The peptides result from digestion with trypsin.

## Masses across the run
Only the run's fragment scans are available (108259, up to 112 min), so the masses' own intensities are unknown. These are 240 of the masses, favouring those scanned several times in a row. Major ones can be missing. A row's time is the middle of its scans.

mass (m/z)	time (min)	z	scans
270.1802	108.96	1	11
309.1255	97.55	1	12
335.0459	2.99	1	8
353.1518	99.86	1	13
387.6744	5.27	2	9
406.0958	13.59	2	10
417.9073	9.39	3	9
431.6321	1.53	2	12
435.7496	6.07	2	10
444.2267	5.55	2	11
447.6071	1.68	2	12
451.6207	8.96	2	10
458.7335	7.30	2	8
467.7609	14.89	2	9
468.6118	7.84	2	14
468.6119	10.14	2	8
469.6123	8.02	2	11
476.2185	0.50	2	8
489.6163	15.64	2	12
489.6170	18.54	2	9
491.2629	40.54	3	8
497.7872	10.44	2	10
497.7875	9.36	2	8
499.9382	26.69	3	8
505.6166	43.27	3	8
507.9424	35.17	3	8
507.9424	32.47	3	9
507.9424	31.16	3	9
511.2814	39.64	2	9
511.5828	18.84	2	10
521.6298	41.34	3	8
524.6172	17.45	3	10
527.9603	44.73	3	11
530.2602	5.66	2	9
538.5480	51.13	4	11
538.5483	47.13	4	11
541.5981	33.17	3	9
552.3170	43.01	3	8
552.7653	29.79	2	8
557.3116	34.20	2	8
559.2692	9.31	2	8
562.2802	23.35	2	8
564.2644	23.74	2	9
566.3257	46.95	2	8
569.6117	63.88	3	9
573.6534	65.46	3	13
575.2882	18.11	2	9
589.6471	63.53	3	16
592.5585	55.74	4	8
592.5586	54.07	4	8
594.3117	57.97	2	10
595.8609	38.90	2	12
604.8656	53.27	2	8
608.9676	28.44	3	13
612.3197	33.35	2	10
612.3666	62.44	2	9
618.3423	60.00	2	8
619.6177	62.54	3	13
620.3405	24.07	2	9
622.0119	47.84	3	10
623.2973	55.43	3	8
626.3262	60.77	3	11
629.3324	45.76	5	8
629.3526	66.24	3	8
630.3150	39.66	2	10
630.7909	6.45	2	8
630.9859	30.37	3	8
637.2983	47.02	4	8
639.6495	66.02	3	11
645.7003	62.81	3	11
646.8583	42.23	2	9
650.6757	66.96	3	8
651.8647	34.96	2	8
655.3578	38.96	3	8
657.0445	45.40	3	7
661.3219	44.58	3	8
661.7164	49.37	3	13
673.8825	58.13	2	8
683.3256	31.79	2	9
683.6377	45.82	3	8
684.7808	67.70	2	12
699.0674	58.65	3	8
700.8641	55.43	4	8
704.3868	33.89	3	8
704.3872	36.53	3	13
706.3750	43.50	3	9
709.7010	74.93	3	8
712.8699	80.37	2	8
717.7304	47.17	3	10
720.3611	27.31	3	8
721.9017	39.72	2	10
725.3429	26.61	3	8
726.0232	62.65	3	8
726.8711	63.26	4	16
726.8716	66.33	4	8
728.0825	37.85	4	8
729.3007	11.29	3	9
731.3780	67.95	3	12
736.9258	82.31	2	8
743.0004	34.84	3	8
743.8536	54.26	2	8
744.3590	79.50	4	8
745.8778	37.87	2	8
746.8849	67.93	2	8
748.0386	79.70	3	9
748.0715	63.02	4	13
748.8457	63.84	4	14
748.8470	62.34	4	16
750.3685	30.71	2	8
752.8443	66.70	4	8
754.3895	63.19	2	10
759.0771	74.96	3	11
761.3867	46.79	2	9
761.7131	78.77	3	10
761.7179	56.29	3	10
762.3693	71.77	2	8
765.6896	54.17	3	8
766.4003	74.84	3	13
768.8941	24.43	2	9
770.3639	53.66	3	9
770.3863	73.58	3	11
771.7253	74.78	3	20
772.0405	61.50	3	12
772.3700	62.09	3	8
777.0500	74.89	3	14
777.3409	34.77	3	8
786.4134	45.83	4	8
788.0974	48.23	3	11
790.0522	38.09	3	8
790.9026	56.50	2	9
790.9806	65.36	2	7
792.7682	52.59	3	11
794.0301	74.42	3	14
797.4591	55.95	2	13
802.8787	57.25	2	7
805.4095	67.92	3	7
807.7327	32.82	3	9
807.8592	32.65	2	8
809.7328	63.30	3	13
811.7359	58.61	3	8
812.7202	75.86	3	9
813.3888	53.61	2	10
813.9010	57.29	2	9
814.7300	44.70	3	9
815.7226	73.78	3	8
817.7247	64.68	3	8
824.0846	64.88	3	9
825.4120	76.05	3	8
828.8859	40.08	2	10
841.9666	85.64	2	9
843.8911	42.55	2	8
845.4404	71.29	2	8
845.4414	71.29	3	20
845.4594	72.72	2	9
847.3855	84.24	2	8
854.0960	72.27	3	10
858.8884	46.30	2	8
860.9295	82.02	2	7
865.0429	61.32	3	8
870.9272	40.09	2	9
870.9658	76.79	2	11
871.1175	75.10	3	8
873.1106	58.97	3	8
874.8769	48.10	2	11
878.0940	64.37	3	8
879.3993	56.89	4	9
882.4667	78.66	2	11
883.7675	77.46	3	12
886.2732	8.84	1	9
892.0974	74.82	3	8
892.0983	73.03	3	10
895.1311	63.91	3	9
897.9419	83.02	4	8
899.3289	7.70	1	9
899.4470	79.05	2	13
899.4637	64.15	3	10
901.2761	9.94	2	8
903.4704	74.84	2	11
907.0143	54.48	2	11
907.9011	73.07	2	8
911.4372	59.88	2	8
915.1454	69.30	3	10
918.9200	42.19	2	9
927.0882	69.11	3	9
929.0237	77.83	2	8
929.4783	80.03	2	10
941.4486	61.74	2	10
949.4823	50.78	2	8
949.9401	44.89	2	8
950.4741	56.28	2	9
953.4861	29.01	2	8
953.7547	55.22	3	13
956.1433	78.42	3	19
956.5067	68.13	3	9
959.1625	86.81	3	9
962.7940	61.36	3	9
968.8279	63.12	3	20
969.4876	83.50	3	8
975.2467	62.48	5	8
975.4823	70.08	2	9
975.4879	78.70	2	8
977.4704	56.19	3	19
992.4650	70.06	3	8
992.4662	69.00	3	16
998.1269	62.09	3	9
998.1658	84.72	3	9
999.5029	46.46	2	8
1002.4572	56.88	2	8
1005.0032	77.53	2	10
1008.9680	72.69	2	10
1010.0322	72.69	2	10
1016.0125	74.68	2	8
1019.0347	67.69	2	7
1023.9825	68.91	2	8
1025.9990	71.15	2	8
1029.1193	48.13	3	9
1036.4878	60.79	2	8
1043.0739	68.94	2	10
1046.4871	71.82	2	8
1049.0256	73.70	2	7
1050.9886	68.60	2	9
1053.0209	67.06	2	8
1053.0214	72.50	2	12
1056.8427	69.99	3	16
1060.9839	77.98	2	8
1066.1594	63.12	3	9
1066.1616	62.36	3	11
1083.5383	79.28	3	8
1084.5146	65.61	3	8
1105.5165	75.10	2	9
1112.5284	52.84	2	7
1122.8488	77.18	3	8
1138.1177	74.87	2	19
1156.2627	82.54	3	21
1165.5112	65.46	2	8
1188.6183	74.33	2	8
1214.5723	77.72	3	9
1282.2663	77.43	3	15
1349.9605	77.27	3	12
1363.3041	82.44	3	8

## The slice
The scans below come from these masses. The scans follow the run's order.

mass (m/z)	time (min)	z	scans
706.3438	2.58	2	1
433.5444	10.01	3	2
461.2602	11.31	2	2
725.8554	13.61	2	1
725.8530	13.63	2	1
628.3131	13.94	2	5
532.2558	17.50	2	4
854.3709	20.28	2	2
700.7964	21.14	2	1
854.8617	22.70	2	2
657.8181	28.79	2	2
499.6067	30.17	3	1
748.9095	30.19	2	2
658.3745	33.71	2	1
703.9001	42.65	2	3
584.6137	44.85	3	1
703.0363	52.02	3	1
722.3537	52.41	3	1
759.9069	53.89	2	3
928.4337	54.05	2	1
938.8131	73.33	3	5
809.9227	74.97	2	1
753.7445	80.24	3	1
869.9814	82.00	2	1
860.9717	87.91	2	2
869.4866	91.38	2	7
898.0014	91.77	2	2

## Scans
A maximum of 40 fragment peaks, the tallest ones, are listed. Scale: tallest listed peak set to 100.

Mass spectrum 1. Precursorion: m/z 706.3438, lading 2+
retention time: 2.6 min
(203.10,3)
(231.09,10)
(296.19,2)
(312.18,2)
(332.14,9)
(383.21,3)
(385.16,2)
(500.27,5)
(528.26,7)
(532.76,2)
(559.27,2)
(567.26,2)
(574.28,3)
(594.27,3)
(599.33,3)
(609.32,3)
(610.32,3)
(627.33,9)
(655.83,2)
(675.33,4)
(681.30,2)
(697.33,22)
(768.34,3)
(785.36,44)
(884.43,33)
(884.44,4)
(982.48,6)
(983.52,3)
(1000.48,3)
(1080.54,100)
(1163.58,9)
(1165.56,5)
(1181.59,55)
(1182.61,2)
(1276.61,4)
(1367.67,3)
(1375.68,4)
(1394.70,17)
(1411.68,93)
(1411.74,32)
Fragment matches: 312.18 is y2, 383.21 is y3, 785.36 is y7, 884.43 is y8, 1080.54 is y10, 1181.59 is y11, 655.83 is y12²⁺, 332.14 is b3, 528.26 is b5, 627.33 is b6, 567.26 is y5-NH3, 681.30 is y6-NH3, 768.34 is y7-NH3, 1163.58 is y11-H2O, 609.32 is b6-H2O, 500.27 is a5, 599.33 is a6, 697.33 is prec-H2O²⁺, 1411.68 is prec, 296.19 is int(PVV)
Match: TETPVVSNNSAHR (prob. 99%)

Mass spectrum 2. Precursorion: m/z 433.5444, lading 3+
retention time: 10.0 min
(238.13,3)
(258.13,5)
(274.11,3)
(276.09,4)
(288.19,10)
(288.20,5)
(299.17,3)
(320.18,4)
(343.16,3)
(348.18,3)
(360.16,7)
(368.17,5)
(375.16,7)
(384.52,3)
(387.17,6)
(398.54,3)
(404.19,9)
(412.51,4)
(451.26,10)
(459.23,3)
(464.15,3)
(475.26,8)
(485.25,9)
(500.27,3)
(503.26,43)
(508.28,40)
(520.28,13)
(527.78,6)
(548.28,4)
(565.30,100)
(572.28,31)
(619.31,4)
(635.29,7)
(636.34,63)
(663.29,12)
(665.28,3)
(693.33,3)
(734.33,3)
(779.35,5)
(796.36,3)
Fragment matches: 288.20 is y2, 451.26 is y3, 508.28 is y4, 565.30 is y5, 636.34 is y6, 796.36 is y7, 404.19 is b3, 503.26 is b4, 663.29 is b5, 734.33 is b6, 548.28 is y5-NH3, 619.31 is y6-NH3, 779.35 is y7-NH3, 387.17 is b3-NH3, 485.25 is b4-H2O, 475.26 is a4, 635.29 is a5
Match: (carb)-KTMVC(cam)AGGYIR (prob. 80%)

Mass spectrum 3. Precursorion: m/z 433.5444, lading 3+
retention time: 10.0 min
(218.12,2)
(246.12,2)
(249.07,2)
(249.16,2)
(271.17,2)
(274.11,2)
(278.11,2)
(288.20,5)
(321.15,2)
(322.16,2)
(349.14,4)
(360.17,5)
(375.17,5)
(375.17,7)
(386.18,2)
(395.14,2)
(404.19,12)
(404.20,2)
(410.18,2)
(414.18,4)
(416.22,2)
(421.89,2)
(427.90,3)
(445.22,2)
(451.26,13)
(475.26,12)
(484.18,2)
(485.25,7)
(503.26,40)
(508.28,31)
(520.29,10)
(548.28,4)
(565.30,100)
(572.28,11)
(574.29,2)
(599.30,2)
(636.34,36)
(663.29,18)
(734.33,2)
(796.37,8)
Fragment matches: 288.20 is y2, 451.26 is y3, 508.28 is y4, 565.30 is y5, 636.34 is y6, 796.37 is y7, 404.19 is b3, 503.26 is b4, 663.29 is b5, 734.33 is b6, 271.17 is y2-NH3, 548.28 is y5-NH3, 386.18 is b3-H2O, 485.25 is b4-H2O, 475.26 is a4
Match: (carb)-KTMVC(cam)AGGYIR (prob. 85%)

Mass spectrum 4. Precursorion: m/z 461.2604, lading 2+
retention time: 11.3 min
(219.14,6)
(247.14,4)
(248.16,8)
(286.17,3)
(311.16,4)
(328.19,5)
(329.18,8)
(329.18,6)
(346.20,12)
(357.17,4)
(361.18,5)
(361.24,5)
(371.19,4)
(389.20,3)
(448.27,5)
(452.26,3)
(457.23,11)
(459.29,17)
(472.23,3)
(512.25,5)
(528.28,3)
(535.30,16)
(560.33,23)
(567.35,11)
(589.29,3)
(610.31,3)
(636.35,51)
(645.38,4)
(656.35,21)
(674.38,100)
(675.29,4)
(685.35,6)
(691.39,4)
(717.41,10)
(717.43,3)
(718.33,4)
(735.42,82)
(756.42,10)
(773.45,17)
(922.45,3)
Fragment matches: 248.16 is y2, 361.24 is y3, 448.27 is y4, 535.30 is y5, 636.35 is y6, 735.42 is y7, 286.17 is b3, 674.38 is b7, 717.41 is y7-H2O, 656.35 is b7-H2O, 452.26 is prec-H2O²⁺, 389.20 is int(TSSL)
Match: SVVTSSLTK (prob. 99%)

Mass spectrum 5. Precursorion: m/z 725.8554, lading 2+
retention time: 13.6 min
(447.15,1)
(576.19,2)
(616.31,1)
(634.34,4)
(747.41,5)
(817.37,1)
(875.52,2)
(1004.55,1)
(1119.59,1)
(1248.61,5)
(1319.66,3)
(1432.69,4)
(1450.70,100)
Fragment matches: 634.34 is y6, 747.41 is y7, 875.52 is y8, 1004.55 is y9, 1119.59 is y10, 1248.61 is y11, 1319.66 is y12, 447.15 is b4, 576.19 is b5, 817.37 is b7, 616.31 is y11-NH3²⁺, 1450.70 is prec
Match: MAEDEKLSVETAK (prob. 99%)

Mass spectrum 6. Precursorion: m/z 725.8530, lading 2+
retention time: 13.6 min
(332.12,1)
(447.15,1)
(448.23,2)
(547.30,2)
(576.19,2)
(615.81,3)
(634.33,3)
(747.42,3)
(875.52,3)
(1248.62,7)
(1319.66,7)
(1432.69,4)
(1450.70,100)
Same precursor as scan 5 and at about the same time. Shared peaks include scan 5's b4, b5, y6, y7, y8, y11 and y12.
Fragment matches: 448.23 is y4, 547.30 is y5, 634.33 is y6, 747.42 is y7, 875.52 is y8, 1248.62 is y11, 1319.66 is y12, 332.12 is b3, 447.15 is b4, 576.19 is b5, 615.81 is y11-H2O²⁺, 1450.70 is prec
Match: MAEDEKLSVETAK (prob. 99%)

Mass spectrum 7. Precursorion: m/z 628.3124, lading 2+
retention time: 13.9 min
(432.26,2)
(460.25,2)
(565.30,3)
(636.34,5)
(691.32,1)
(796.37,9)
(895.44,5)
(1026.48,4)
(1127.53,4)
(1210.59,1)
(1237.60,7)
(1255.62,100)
Compared with scan 3, this peptide measures about 43.00 Da lighter. Recurring here: scan 3's y5, y6 and y7. Shifted by that mass: scan 3's b4 to 460.25, b6 to 691.32.
Fragment matches: 565.30 is y5, 636.34 is y6, 796.37 is y7, 895.44 is y8, 1026.48 is y9, 1127.53 is y10, 460.25 is b4, 691.32 is b6, 432.26 is a4, 1255.62 is prec
Match: KTMVC(cam)AGGYIR (prob. 99%)

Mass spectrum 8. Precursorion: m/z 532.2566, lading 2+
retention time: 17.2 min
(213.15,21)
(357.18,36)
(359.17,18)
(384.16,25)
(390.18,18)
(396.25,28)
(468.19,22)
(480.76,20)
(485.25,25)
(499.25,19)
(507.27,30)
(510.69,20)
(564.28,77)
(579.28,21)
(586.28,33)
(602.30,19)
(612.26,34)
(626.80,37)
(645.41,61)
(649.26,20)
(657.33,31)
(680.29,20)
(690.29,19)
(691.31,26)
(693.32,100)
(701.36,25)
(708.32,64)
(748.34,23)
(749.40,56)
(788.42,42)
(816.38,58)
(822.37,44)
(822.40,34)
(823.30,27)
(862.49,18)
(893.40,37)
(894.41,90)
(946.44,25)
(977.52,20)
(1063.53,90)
Fragment matches: 507.27 is y5, 564.28 is y6, 693.32 is y7, 822.37 is y8, 893.40 is y9
Match: GIAEEGGFGAR (prob. 95%)

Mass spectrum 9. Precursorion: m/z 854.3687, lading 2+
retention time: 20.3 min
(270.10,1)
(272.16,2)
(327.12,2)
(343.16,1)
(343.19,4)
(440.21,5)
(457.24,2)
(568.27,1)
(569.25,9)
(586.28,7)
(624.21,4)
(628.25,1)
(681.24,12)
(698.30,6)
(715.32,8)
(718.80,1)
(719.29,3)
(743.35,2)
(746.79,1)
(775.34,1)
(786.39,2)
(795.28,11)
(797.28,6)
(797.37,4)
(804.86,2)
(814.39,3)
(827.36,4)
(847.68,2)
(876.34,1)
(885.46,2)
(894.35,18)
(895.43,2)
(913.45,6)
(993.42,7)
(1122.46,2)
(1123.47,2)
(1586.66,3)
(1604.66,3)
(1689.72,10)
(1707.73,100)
Fragment matches: 624.21 is y4, 681.24 is y5, 795.28 is y6, 894.35 is y7, 993.42 is y8, 1122.46 is y9, 718.80 is y12²⁺, 775.34 is y13²⁺, 272.16 is b3, 343.19 is b4, 457.24 is b5, 586.28 is b6, 715.32 is b7, 814.39 is b8, 913.45 is b9, 876.34 is y7-H2O, 440.21 is b5-NH3, 568.27 is b6-H2O, 569.25 is b6-NH3, 698.30 is b7-NH3, 797.37 is b8-NH3, 895.43 is b9-H2O, 786.39 is a8, 885.46 is a9, 1707.73 is prec, 1123.47 is y9 isotope
Match: TGLANEEVVNGC(cam)C(cam)ER (prob. 99%)

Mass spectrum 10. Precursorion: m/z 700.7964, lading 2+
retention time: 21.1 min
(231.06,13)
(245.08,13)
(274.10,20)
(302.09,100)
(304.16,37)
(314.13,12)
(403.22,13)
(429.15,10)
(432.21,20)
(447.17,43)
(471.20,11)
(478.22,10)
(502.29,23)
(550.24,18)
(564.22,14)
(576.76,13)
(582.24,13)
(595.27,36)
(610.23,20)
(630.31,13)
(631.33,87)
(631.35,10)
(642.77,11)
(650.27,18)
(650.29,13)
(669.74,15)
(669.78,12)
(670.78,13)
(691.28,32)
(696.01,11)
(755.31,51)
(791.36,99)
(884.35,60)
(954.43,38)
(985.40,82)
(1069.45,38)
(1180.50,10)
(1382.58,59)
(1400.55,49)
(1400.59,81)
Fragment matches: 304.16 is y2, 403.22 is y3, 502.29 is y4, 631.33 is y5, 791.36 is y6, 954.43 is y7, 1069.45 is y8, 447.17 is b4, 610.23 is b5, 314.13 is b3-H2O, 582.24 is a5, 1400.59 is prec
Match: STE(me)DYC(cam)EVVER (prob. 80%)

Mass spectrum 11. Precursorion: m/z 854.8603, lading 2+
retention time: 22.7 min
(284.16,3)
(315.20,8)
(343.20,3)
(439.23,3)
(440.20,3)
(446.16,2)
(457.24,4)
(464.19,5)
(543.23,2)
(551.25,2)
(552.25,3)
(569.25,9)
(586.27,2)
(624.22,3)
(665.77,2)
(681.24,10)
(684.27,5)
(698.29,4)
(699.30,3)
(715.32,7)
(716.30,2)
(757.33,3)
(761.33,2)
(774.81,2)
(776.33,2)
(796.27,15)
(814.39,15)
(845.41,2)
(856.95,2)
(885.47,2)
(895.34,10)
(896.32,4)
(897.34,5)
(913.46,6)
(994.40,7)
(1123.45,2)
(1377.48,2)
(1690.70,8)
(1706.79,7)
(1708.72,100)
Compared with scan 9, the neutral mass is about 0.98 Da heavier. The peaks in common include that scan's b4, b5, b6, b7, b8, b9, y4 and y5. Shifted by that mass: scan 9's y6 to 796.27, y7 to 895.34, y8 to 994.40, y9 to 1123.45.
Fragment matches: 464.19 is y3, 624.22 is y4, 681.24 is y5, 796.27 is y6, 895.34 is y7, 994.40 is y8, 1123.45 is y9, 343.20 is b4, 457.24 is b5, 586.27 is b6, 715.32 is b7, 814.39 is b8, 913.46 is b9, 439.23 is b5-H2O, 569.25 is b6-NH3, 698.29 is b7-NH3, 315.20 is a4, 1708.72 is prec
Match: TGLANEEVVN(deam)GC(cam)C(cam)ER (prob. 99%)

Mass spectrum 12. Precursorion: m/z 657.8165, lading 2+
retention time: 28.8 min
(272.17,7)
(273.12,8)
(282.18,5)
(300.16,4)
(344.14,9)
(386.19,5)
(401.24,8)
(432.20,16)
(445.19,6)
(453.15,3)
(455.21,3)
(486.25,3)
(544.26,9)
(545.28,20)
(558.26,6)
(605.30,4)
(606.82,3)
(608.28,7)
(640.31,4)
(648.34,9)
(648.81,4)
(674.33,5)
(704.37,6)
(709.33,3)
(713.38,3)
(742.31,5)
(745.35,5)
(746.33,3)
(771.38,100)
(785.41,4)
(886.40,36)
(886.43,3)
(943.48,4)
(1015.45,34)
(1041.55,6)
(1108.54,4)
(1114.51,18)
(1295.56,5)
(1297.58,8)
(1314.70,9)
Fragment matches: 272.17 is y2, 432.20 is y3, 545.28 is y4, 674.33 is y5, 771.38 is y6, 386.19 is y6²⁺, 886.40 is y7, 1015.45 is y8, 1114.51 is y9, 608.28 is y10²⁺, 544.26 is b5, 282.18 is b3-H2O, 648.81 is prec-H2O²⁺, 344.14 is int(VED), 445.19 is int(TVED), 455.21 is int(DPEL)
Match: VTVEDPELC(cam)PR (prob. 99%)

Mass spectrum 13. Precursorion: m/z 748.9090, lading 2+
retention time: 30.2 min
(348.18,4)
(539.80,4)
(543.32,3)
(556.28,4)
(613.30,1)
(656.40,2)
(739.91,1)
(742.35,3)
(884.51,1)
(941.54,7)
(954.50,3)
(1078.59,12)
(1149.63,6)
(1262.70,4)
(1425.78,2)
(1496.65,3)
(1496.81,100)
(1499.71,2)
Fragment matches: 543.32 is y5, 656.40 is y6, 884.51 is y8, 941.54 is y9, 1078.59 is y10, 539.80 is y10²⁺, 1149.63 is y11, 1262.70 is y12, 1425.78 is y13, 556.28 is b5, 613.30 is b6, 742.35 is b7, 954.50 is b9, 739.91 is prec-H2O²⁺, 1496.81 is prec
Match: AYIAHGEVLPVATR (prob. 99%)

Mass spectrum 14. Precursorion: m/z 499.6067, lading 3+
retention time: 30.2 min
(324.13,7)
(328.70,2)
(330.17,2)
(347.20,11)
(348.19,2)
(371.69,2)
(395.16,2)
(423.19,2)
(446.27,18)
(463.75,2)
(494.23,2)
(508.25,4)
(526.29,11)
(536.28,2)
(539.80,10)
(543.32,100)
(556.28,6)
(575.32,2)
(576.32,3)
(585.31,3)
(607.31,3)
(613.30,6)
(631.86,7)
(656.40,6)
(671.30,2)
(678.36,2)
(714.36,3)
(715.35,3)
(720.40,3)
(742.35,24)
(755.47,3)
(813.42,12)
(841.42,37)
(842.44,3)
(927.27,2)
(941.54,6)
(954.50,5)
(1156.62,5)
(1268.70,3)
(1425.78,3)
Same neutral mass as scan 13, at another charge and at about the same time. The peaks in common include that scan's b6, b7, b9, y5, y6, y9, y10²⁺ and y13.
Fragment matches: 347.20 is y3, 446.27 is y4, 543.32 is y5, 656.40 is y6, 328.70 is y6²⁺, 755.47 is y7, 941.54 is y9, 539.80 is y10²⁺, 575.32 is y11²⁺, 631.86 is y12²⁺, 1425.78 is y13, 348.19 is b3, 556.28 is b5, 613.30 is b6, 742.35 is b7, 841.42 is b8, 954.50 is b9, 330.17 is y3-NH3, 526.29 is y5-NH3, 585.31 is a6, 813.42 is a8, 423.19 is int(HGEV)
Match: AYIAHGEVLPVATR (prob. 99%)

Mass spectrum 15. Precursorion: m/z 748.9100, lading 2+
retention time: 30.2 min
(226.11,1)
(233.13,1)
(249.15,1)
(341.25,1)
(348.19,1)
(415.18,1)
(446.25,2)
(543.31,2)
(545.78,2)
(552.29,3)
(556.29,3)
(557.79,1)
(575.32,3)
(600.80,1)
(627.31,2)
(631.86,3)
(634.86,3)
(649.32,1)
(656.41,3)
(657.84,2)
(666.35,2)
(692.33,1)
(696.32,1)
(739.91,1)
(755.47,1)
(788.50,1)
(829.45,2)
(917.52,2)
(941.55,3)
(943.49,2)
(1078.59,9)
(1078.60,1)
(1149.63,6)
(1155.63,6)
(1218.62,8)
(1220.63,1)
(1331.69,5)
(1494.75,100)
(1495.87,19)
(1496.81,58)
The same precursor as scan 13 and at about the same time. The peaks in common include scan 13's b5, y5, y6, y9, y10 and y11.
Fragment matches: 543.31 is y5, 656.41 is y6, 755.47 is y7, 941.55 is y9, 1078.60 is y10, 1149.63 is y11, 575.32 is y11²⁺, 631.86 is y12²⁺, 348.19 is b3, 556.29 is b5, 739.91 is prec-H2O²⁺, 1496.81 is prec
Match: AYIAHGEVLPVATR (prob. 90%)

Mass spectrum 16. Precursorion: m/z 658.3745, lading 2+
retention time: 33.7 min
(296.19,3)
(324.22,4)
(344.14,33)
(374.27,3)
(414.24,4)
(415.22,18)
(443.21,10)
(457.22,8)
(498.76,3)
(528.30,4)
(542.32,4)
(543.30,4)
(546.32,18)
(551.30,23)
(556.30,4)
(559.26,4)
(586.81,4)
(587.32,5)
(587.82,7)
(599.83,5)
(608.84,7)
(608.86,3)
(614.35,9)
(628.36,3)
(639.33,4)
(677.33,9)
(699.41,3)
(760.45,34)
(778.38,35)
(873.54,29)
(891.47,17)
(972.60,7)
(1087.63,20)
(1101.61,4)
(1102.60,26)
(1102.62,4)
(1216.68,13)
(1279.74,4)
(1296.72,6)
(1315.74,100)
Fragment matches: 374.27 is y3, 546.32 is y5, 760.45 is y7, 873.54 is y8, 972.60 is y9, 1087.63 is y10, 1216.68 is y11, 608.84 is y11²⁺, 344.14 is b3, 443.21 is b4, 556.30 is b5, 599.83 is y11-H2O²⁺, 639.33 is b6-H2O, 415.22 is a4, 528.30 is a5, 1315.74 is prec, 414.24 is int(LGDK)
Match: VEDVLTLGDKVK (prob. 99%)

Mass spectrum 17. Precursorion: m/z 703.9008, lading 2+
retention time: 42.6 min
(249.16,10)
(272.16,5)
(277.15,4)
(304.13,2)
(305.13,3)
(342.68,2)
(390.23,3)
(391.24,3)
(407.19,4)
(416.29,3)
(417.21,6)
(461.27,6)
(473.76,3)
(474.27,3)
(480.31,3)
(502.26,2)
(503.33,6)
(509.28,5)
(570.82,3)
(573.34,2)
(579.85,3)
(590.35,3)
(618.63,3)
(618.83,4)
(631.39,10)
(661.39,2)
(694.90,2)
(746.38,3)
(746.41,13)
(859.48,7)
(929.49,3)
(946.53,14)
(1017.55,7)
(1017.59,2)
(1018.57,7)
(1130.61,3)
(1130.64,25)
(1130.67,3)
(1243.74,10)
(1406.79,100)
Fragment matches: 416.29 is y3, 503.33 is y4, 631.39 is y5, 746.41 is y6, 859.48 is y7, 946.53 is y8, 473.76 is y8²⁺, 1017.59 is y9, 509.28 is y9²⁺, 1130.64 is y10, 1243.74 is y11, 277.15 is b2, 390.23 is b3, 461.27 is b4, 661.39 is b6, 929.49 is y8-NH3, 249.16 is a2, 694.90 is prec-H2O²⁺, 1406.79 is prec, 272.16 is int(LAS)
Match: YLLASLDQSLKR (prob. 70%); alternatively YLIASLDQSLKR (prob. 30%)
Mass alone cannot separate the I and L versions.

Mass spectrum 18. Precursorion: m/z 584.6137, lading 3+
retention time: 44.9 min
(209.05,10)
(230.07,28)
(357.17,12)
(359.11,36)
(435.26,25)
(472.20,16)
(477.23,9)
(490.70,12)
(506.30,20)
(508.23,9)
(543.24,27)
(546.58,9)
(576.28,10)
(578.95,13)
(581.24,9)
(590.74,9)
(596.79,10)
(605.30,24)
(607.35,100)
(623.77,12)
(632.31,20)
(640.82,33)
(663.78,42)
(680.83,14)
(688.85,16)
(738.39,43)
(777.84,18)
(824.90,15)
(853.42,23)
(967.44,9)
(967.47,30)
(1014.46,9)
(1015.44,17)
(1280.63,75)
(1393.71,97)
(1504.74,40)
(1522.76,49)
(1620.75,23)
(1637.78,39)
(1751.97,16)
Fragment matches: 435.26 is y3, 506.30 is y4, 607.35 is y5, 738.39 is y6, 853.42 is y7, 967.47 is y8, 605.30 is y10²⁺, 1280.63 is y11, 640.82 is y11²⁺, 1393.71 is y12, 1522.76 is y13, 1637.78 is y14, 230.07 is b2, 359.11 is b3, 472.20 is b4, 543.24 is b5, 1014.46 is b9, 623.77 is b11²⁺, 596.79 is y10-NH3²⁺, 632.31 is y11-NH3²⁺, 688.85 is y12-NH3²⁺, 1504.74 is y13-H2O, 1620.75 is y14-NH3
Match: NDELANKNDMTALFR (prob. 99%)

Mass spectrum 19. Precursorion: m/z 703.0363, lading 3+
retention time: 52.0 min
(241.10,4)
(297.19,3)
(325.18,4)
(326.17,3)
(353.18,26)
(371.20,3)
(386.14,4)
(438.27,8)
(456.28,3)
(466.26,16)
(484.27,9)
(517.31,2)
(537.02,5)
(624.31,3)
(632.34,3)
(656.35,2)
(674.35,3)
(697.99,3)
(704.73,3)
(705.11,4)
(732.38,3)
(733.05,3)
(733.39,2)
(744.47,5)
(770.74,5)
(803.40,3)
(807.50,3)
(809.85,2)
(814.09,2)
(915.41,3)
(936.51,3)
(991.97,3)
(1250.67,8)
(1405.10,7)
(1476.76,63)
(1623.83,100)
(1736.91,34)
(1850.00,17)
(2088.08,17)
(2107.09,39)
Fragment matches: 517.31 is y4, 744.47 is y6, 1250.67 is y10, 1476.76 is y12, 1623.83 is y13, 1736.91 is y14, 1850.00 is y15, 484.27 is b4, 803.40 is y13-H2O²⁺, 353.18 is b3-H2O, 466.26 is b4-H2O, 456.28 is a4, 2107.09 is prec
Match: EQLIFPEVEYDKVDKVR (prob. 90%)

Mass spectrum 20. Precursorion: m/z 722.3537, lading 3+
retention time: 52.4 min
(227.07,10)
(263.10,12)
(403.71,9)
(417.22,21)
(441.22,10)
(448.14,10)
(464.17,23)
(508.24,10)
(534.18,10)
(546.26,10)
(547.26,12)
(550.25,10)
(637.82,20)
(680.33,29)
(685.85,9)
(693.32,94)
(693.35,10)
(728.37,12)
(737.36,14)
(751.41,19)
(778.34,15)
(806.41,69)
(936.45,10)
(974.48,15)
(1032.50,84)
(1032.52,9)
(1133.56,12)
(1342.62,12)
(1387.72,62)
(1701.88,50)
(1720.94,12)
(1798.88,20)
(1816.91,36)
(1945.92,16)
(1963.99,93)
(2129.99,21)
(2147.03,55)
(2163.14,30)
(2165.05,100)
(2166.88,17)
Fragment matches: 417.22 is y3, 546.26 is y4, 693.32 is y5, 806.41 is y6, 403.71 is y6²⁺, 1032.52 is y8, 637.82 is y10²⁺, 1387.72 is y11, 1701.88 is y14, 1816.91 is y15, 1963.99 is y16, 693.35 is y17³⁺, 464.17 is b4, 778.34 is b7, 1133.56 is b10, 680.33 is b12²⁺, 508.24 is y8-NH3²⁺, 685.85 is y11-NH3²⁺, 1798.88 is y15-H2O, 534.18 is b5-NH3, 1342.62 is b12-NH3, 728.37 is b13-NH3²⁺, 2165.05 is prec, 263.10 is int(FD)
Match: SNFDSNIIKNPEIFEQNR (prob. 99%)

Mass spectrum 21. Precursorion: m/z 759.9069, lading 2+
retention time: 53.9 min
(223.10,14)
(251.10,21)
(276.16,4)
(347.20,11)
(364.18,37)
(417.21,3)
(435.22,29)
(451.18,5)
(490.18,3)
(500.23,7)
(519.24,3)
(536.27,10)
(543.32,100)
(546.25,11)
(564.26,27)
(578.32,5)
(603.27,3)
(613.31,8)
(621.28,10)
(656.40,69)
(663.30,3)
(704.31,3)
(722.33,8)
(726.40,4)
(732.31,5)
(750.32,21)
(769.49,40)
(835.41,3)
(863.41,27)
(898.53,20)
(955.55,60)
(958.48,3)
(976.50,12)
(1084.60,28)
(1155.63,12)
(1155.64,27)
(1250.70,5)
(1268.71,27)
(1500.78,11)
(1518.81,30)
Fragment matches: no ion series assigned
Match: no peptide assigned

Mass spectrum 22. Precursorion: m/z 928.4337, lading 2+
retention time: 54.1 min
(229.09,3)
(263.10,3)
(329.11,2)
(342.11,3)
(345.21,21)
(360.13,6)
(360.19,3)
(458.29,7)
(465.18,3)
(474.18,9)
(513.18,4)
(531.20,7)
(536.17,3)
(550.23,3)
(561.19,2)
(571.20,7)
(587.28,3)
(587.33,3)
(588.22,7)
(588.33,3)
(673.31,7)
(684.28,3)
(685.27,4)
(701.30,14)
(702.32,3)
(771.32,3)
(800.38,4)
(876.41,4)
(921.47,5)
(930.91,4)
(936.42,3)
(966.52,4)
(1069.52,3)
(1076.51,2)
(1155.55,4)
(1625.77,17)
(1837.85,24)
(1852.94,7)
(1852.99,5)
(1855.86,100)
Fragment matches: 345.21 is y3, 458.29 is y4, 587.33 is y5, 921.47 is y8, 1155.55 is y10, 1625.77 is y15, 360.13 is b3, 474.18 is b4, 531.20 is b5, 588.22 is b6, 701.30 is b7, 513.18 is b5-H2O, 571.20 is b6-NH3, 684.28 is b7-NH3, 771.32 is b8-NH3, 673.31 is a7, 1855.86 is prec
Match: TEENGGISFGNYELPTK (prob. 99%)

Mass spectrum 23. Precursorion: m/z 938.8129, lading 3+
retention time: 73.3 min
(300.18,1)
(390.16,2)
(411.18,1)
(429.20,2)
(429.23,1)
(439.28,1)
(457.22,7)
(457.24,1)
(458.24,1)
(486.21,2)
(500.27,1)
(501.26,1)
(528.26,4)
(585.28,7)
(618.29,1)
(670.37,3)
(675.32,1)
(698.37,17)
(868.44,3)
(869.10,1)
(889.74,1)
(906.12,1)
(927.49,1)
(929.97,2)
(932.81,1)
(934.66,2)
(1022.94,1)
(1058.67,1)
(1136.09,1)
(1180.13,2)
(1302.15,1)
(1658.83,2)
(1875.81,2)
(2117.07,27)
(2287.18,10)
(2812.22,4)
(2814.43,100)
Fragment matches: 2117.07 is y18, 2287.18 is y20, 457.22 is b4, 528.26 is b5, 585.28 is b6, 698.37 is b7, 929.97 is b17²⁺, 300.18 is a3, 429.23 is a4, 500.27 is a5, 670.37 is a7, 932.81 is prec-H2O³⁺, 2814.43 is prec, 429.20 is int(LDEA)
Match: VLDEAGLPYEVFSNVKPNPPVEC(cam)IK (prob. 60%)

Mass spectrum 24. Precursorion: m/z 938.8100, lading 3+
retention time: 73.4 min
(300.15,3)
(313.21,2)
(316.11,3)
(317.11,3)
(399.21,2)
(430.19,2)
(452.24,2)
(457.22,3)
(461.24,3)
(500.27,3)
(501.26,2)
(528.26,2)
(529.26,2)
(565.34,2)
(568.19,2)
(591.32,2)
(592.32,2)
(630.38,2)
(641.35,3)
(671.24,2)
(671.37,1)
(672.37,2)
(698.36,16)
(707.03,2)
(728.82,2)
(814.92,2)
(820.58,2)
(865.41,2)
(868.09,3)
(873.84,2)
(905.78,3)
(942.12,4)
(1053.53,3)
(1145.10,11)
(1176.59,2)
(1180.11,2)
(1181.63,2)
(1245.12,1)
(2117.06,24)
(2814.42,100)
Fragment matches: 1053.53 is y9, 1181.63 is y10, 591.32 is y10²⁺, 814.92 is y14²⁺, 2117.06 is y18, 868.09 is y23³⁺, 905.78 is y24³⁺, 457.22 is b4, 528.26 is b5, 698.36 is b7, 500.27 is a5, 2814.42 is prec
Match: VLDEAGLPYEVFSNVKPNPPVEC(cam)IK (prob. 90%)

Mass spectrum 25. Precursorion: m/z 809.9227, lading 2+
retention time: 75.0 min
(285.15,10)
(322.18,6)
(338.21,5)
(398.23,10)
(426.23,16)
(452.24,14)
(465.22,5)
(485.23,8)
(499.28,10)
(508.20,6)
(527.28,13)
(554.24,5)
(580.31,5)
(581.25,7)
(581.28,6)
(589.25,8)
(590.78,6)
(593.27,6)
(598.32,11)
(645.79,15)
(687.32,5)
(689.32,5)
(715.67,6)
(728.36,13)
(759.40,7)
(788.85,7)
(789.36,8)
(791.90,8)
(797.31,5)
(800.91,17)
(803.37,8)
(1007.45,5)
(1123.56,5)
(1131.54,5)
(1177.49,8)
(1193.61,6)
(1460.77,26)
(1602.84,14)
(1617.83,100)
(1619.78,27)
Fragment matches: 322.18 is y2, 1193.61 is y11, 1460.77 is y14, 759.40 is y15²⁺, 426.23 is b5, 598.32 is b7, 580.31 is b7-H2O, 398.23 is a5, 800.91 is prec-H2O²⁺, 527.28 is int(PAVATS)
Match: TGPAVATSLVDLGDRF (prob. 70%)

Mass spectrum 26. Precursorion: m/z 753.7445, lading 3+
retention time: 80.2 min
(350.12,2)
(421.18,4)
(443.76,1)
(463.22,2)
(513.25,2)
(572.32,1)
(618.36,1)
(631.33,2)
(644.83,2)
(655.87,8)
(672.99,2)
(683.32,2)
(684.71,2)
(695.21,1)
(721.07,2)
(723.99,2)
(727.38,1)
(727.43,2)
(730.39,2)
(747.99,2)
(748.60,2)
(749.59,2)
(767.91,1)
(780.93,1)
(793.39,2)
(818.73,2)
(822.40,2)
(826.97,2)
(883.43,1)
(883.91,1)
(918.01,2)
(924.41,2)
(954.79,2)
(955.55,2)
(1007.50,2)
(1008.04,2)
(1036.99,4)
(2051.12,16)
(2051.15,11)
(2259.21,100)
Fragment matches: 727.43 is y7, 655.87 is y12²⁺, 826.97 is y15²⁺, 2051.12 is y18, 421.18 is b4, 644.83 is b11²⁺, 2259.21 is prec
Match: AHPDWTIKPEIMIPLVGDVK (prob. 90%)

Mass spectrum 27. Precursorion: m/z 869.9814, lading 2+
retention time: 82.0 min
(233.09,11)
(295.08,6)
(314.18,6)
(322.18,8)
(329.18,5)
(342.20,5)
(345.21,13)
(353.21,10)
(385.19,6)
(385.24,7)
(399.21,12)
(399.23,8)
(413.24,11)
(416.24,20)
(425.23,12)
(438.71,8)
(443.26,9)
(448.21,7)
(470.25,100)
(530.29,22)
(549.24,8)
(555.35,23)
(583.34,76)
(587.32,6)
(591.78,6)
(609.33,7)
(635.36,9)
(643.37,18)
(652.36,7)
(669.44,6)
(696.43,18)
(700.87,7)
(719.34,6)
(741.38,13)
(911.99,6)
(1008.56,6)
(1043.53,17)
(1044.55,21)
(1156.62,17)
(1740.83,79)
Fragment matches: 345.21 is y3, 416.24 is y4, 530.29 is y5, 643.37 is y6, 1043.53 is y10, 1156.62 is y11, 635.36 is y12²⁺, 399.23 is b4, 470.25 is b5, 583.34 is b6, 696.43 is b7, 555.35 is a6, 342.20 is int(IID), 413.24 is int(IIDA)
Match: GIIDAILN(deam)GDILNAPTK (prob. 90%)

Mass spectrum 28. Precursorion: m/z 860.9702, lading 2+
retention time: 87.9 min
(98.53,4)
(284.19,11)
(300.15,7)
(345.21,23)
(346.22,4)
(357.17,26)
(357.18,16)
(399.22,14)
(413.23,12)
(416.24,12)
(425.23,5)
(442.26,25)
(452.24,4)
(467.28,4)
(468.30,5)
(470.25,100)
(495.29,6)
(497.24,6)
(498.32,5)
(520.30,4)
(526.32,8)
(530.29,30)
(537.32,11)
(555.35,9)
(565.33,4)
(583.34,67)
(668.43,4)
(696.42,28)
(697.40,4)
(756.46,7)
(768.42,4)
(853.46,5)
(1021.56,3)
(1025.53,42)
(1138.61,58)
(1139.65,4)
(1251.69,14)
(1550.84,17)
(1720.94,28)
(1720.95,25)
Relative to scan 27, the neutral mass is about 18.02 Da lighter. Recurring here: scan 27's b4, b5, b6, b7, y3, y4 and y5. Shifted by that mass: scan 27's y10 to 1025.53, y11 to 1138.61.
Fragment matches: 345.21 is y3, 416.24 is y4, 530.29 is y5, 756.46 is y7, 1025.53 is y10, 1138.61 is y11, 1251.69 is y12, 1550.84 is y15, 284.19 is b3, 399.22 is b4, 470.25 is b5, 583.34 is b6, 696.42 is b7, 853.46 is y8-H2O, 452.24 is b5-H2O, 565.33 is b6-H2O, 442.26 is a5, 555.35 is a6, 668.43 is a7, 1720.94 is prec, 300.15 is int(IDA), 413.23 is int(IIDA)
Match: GIIDAILN(-nh3)GDILNAPTK (prob. 70%)

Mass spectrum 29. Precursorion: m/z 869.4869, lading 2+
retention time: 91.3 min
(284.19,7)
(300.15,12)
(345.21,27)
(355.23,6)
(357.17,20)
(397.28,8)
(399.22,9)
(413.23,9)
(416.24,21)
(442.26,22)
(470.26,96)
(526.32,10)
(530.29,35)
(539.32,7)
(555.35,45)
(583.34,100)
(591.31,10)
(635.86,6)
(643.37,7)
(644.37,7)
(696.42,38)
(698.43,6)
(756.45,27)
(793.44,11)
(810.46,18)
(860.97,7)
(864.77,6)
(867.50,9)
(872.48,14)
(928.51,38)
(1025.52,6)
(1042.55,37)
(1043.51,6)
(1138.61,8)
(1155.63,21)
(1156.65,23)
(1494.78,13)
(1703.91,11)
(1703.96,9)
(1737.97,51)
Relative to scan 27, the neutral mass is about 0.99 Da lighter. Recurring here: that scan's b4, b5, b6, b7, y3, y4, y5 and y6. Shifted by that mass: scan 27's y10 to 1042.55, y11 to 1155.63.
Fragment matches: 345.21 is y3, 416.24 is y4, 530.29 is y5, 643.37 is y6, 756.45 is y7, 928.51 is y9, 1042.55 is y10, 1155.63 is y11, 399.22 is b4, 470.26 is b5, 583.34 is b6, 696.42 is b7, 810.46 is b8, 867.50 is b9, 1025.52 is y10-NH3, 1138.61 is y11-NH3, 793.44 is b8-NH3, 442.26 is a5, 555.35 is a6, 860.97 is prec-NH3²⁺, 1737.97 is prec, 300.15 is int(IDA), 413.23 is int(IIDA), 1156.65 is y11 isotope
Match: GIIDAILNGDILNAPTK (prob. 99%)

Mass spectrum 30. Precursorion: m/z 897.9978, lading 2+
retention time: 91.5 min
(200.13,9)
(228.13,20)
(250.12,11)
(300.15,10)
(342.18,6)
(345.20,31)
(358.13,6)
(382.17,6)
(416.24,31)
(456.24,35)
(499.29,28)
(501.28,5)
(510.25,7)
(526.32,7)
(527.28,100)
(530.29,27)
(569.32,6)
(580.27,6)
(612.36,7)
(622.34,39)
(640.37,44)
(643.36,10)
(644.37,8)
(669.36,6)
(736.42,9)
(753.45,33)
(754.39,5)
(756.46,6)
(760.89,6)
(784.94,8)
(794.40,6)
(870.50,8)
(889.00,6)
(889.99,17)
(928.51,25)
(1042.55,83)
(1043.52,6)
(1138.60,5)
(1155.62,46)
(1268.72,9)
Compared with scan 29, the neutral mass is about 57.02 Da heavier. Recurring here: scan 29's y3, y4, y5, y6, y7, y9, y10 and y11. Moved by the same mass: scan 29's b4 to 456.24, b5 to 527.28, b6 to 640.37, b7 to 753.45.
Fragment matches: 345.20 is y3, 416.24 is y4, 530.29 is y5, 643.36 is y6, 756.46 is y7, 928.51 is y9, 1042.55 is y10, 1155.62 is y11, 1268.72 is y12, 456.24 is b4, 527.28 is b5, 640.37 is b6, 753.45 is b7, 1138.60 is y11-NH3, 569.32 is y11-H2O²⁺, 622.34 is b6-H2O, 499.29 is a5, 889.00 is prec-H2O²⁺
Match: (cam)-GIIDAILNGDILNAPTK (prob. 70%)

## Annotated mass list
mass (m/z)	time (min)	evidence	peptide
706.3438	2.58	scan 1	TETPVVSNNSAHR
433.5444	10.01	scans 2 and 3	(carb)-KTMVC(cam)AGGYIR
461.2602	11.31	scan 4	SVVTSSLTK
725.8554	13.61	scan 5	MAEDEKLSVETAK
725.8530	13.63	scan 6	MAEDEKLSVETAK
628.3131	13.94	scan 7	KTMVC(cam)AGGYIR
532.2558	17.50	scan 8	GIAEEGGFGAR
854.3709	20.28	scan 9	TGLANEEVVNGC(cam)C(cam)ER
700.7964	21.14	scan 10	STE(me)DYC(cam)EVVER (uncertain)
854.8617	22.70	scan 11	TGLANEEVVN(deam)GC(cam)C(cam)ER
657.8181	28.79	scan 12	VTVEDPELC(cam)PR
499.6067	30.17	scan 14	AYIAHGEVLPVATR
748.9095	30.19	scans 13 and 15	AYIAHGEVLPVATR
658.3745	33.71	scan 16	VEDVLTLGDKVK
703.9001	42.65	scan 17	YLLASLDQSLKR (I or L uncertain)
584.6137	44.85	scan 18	NDELANKNDMTALFR
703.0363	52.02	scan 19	EQLIFPEVEYDKVDKVR
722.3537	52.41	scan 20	SNFDSNIIKNPEIFEQNR
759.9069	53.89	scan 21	unlabelled
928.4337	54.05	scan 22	TEENGGISFGNYELPTK
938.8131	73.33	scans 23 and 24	VLDEAGLPYEVFSNVKPNPPVEC(cam)IK
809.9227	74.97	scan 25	TGPAVATSLVDLGDRF (uncertain)
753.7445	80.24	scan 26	AHPDWTIKPEIMIPLVGDVK
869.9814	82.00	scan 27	GIIDAILN(deam)GDILNAPTK
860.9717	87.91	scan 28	GIIDAILN(-nh3)GDILNAPTK (uncertain)
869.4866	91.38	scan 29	GIIDAILNGDILNAPTK
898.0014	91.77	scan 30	(cam)-GIIDAILNGDILNAPTK (uncertain)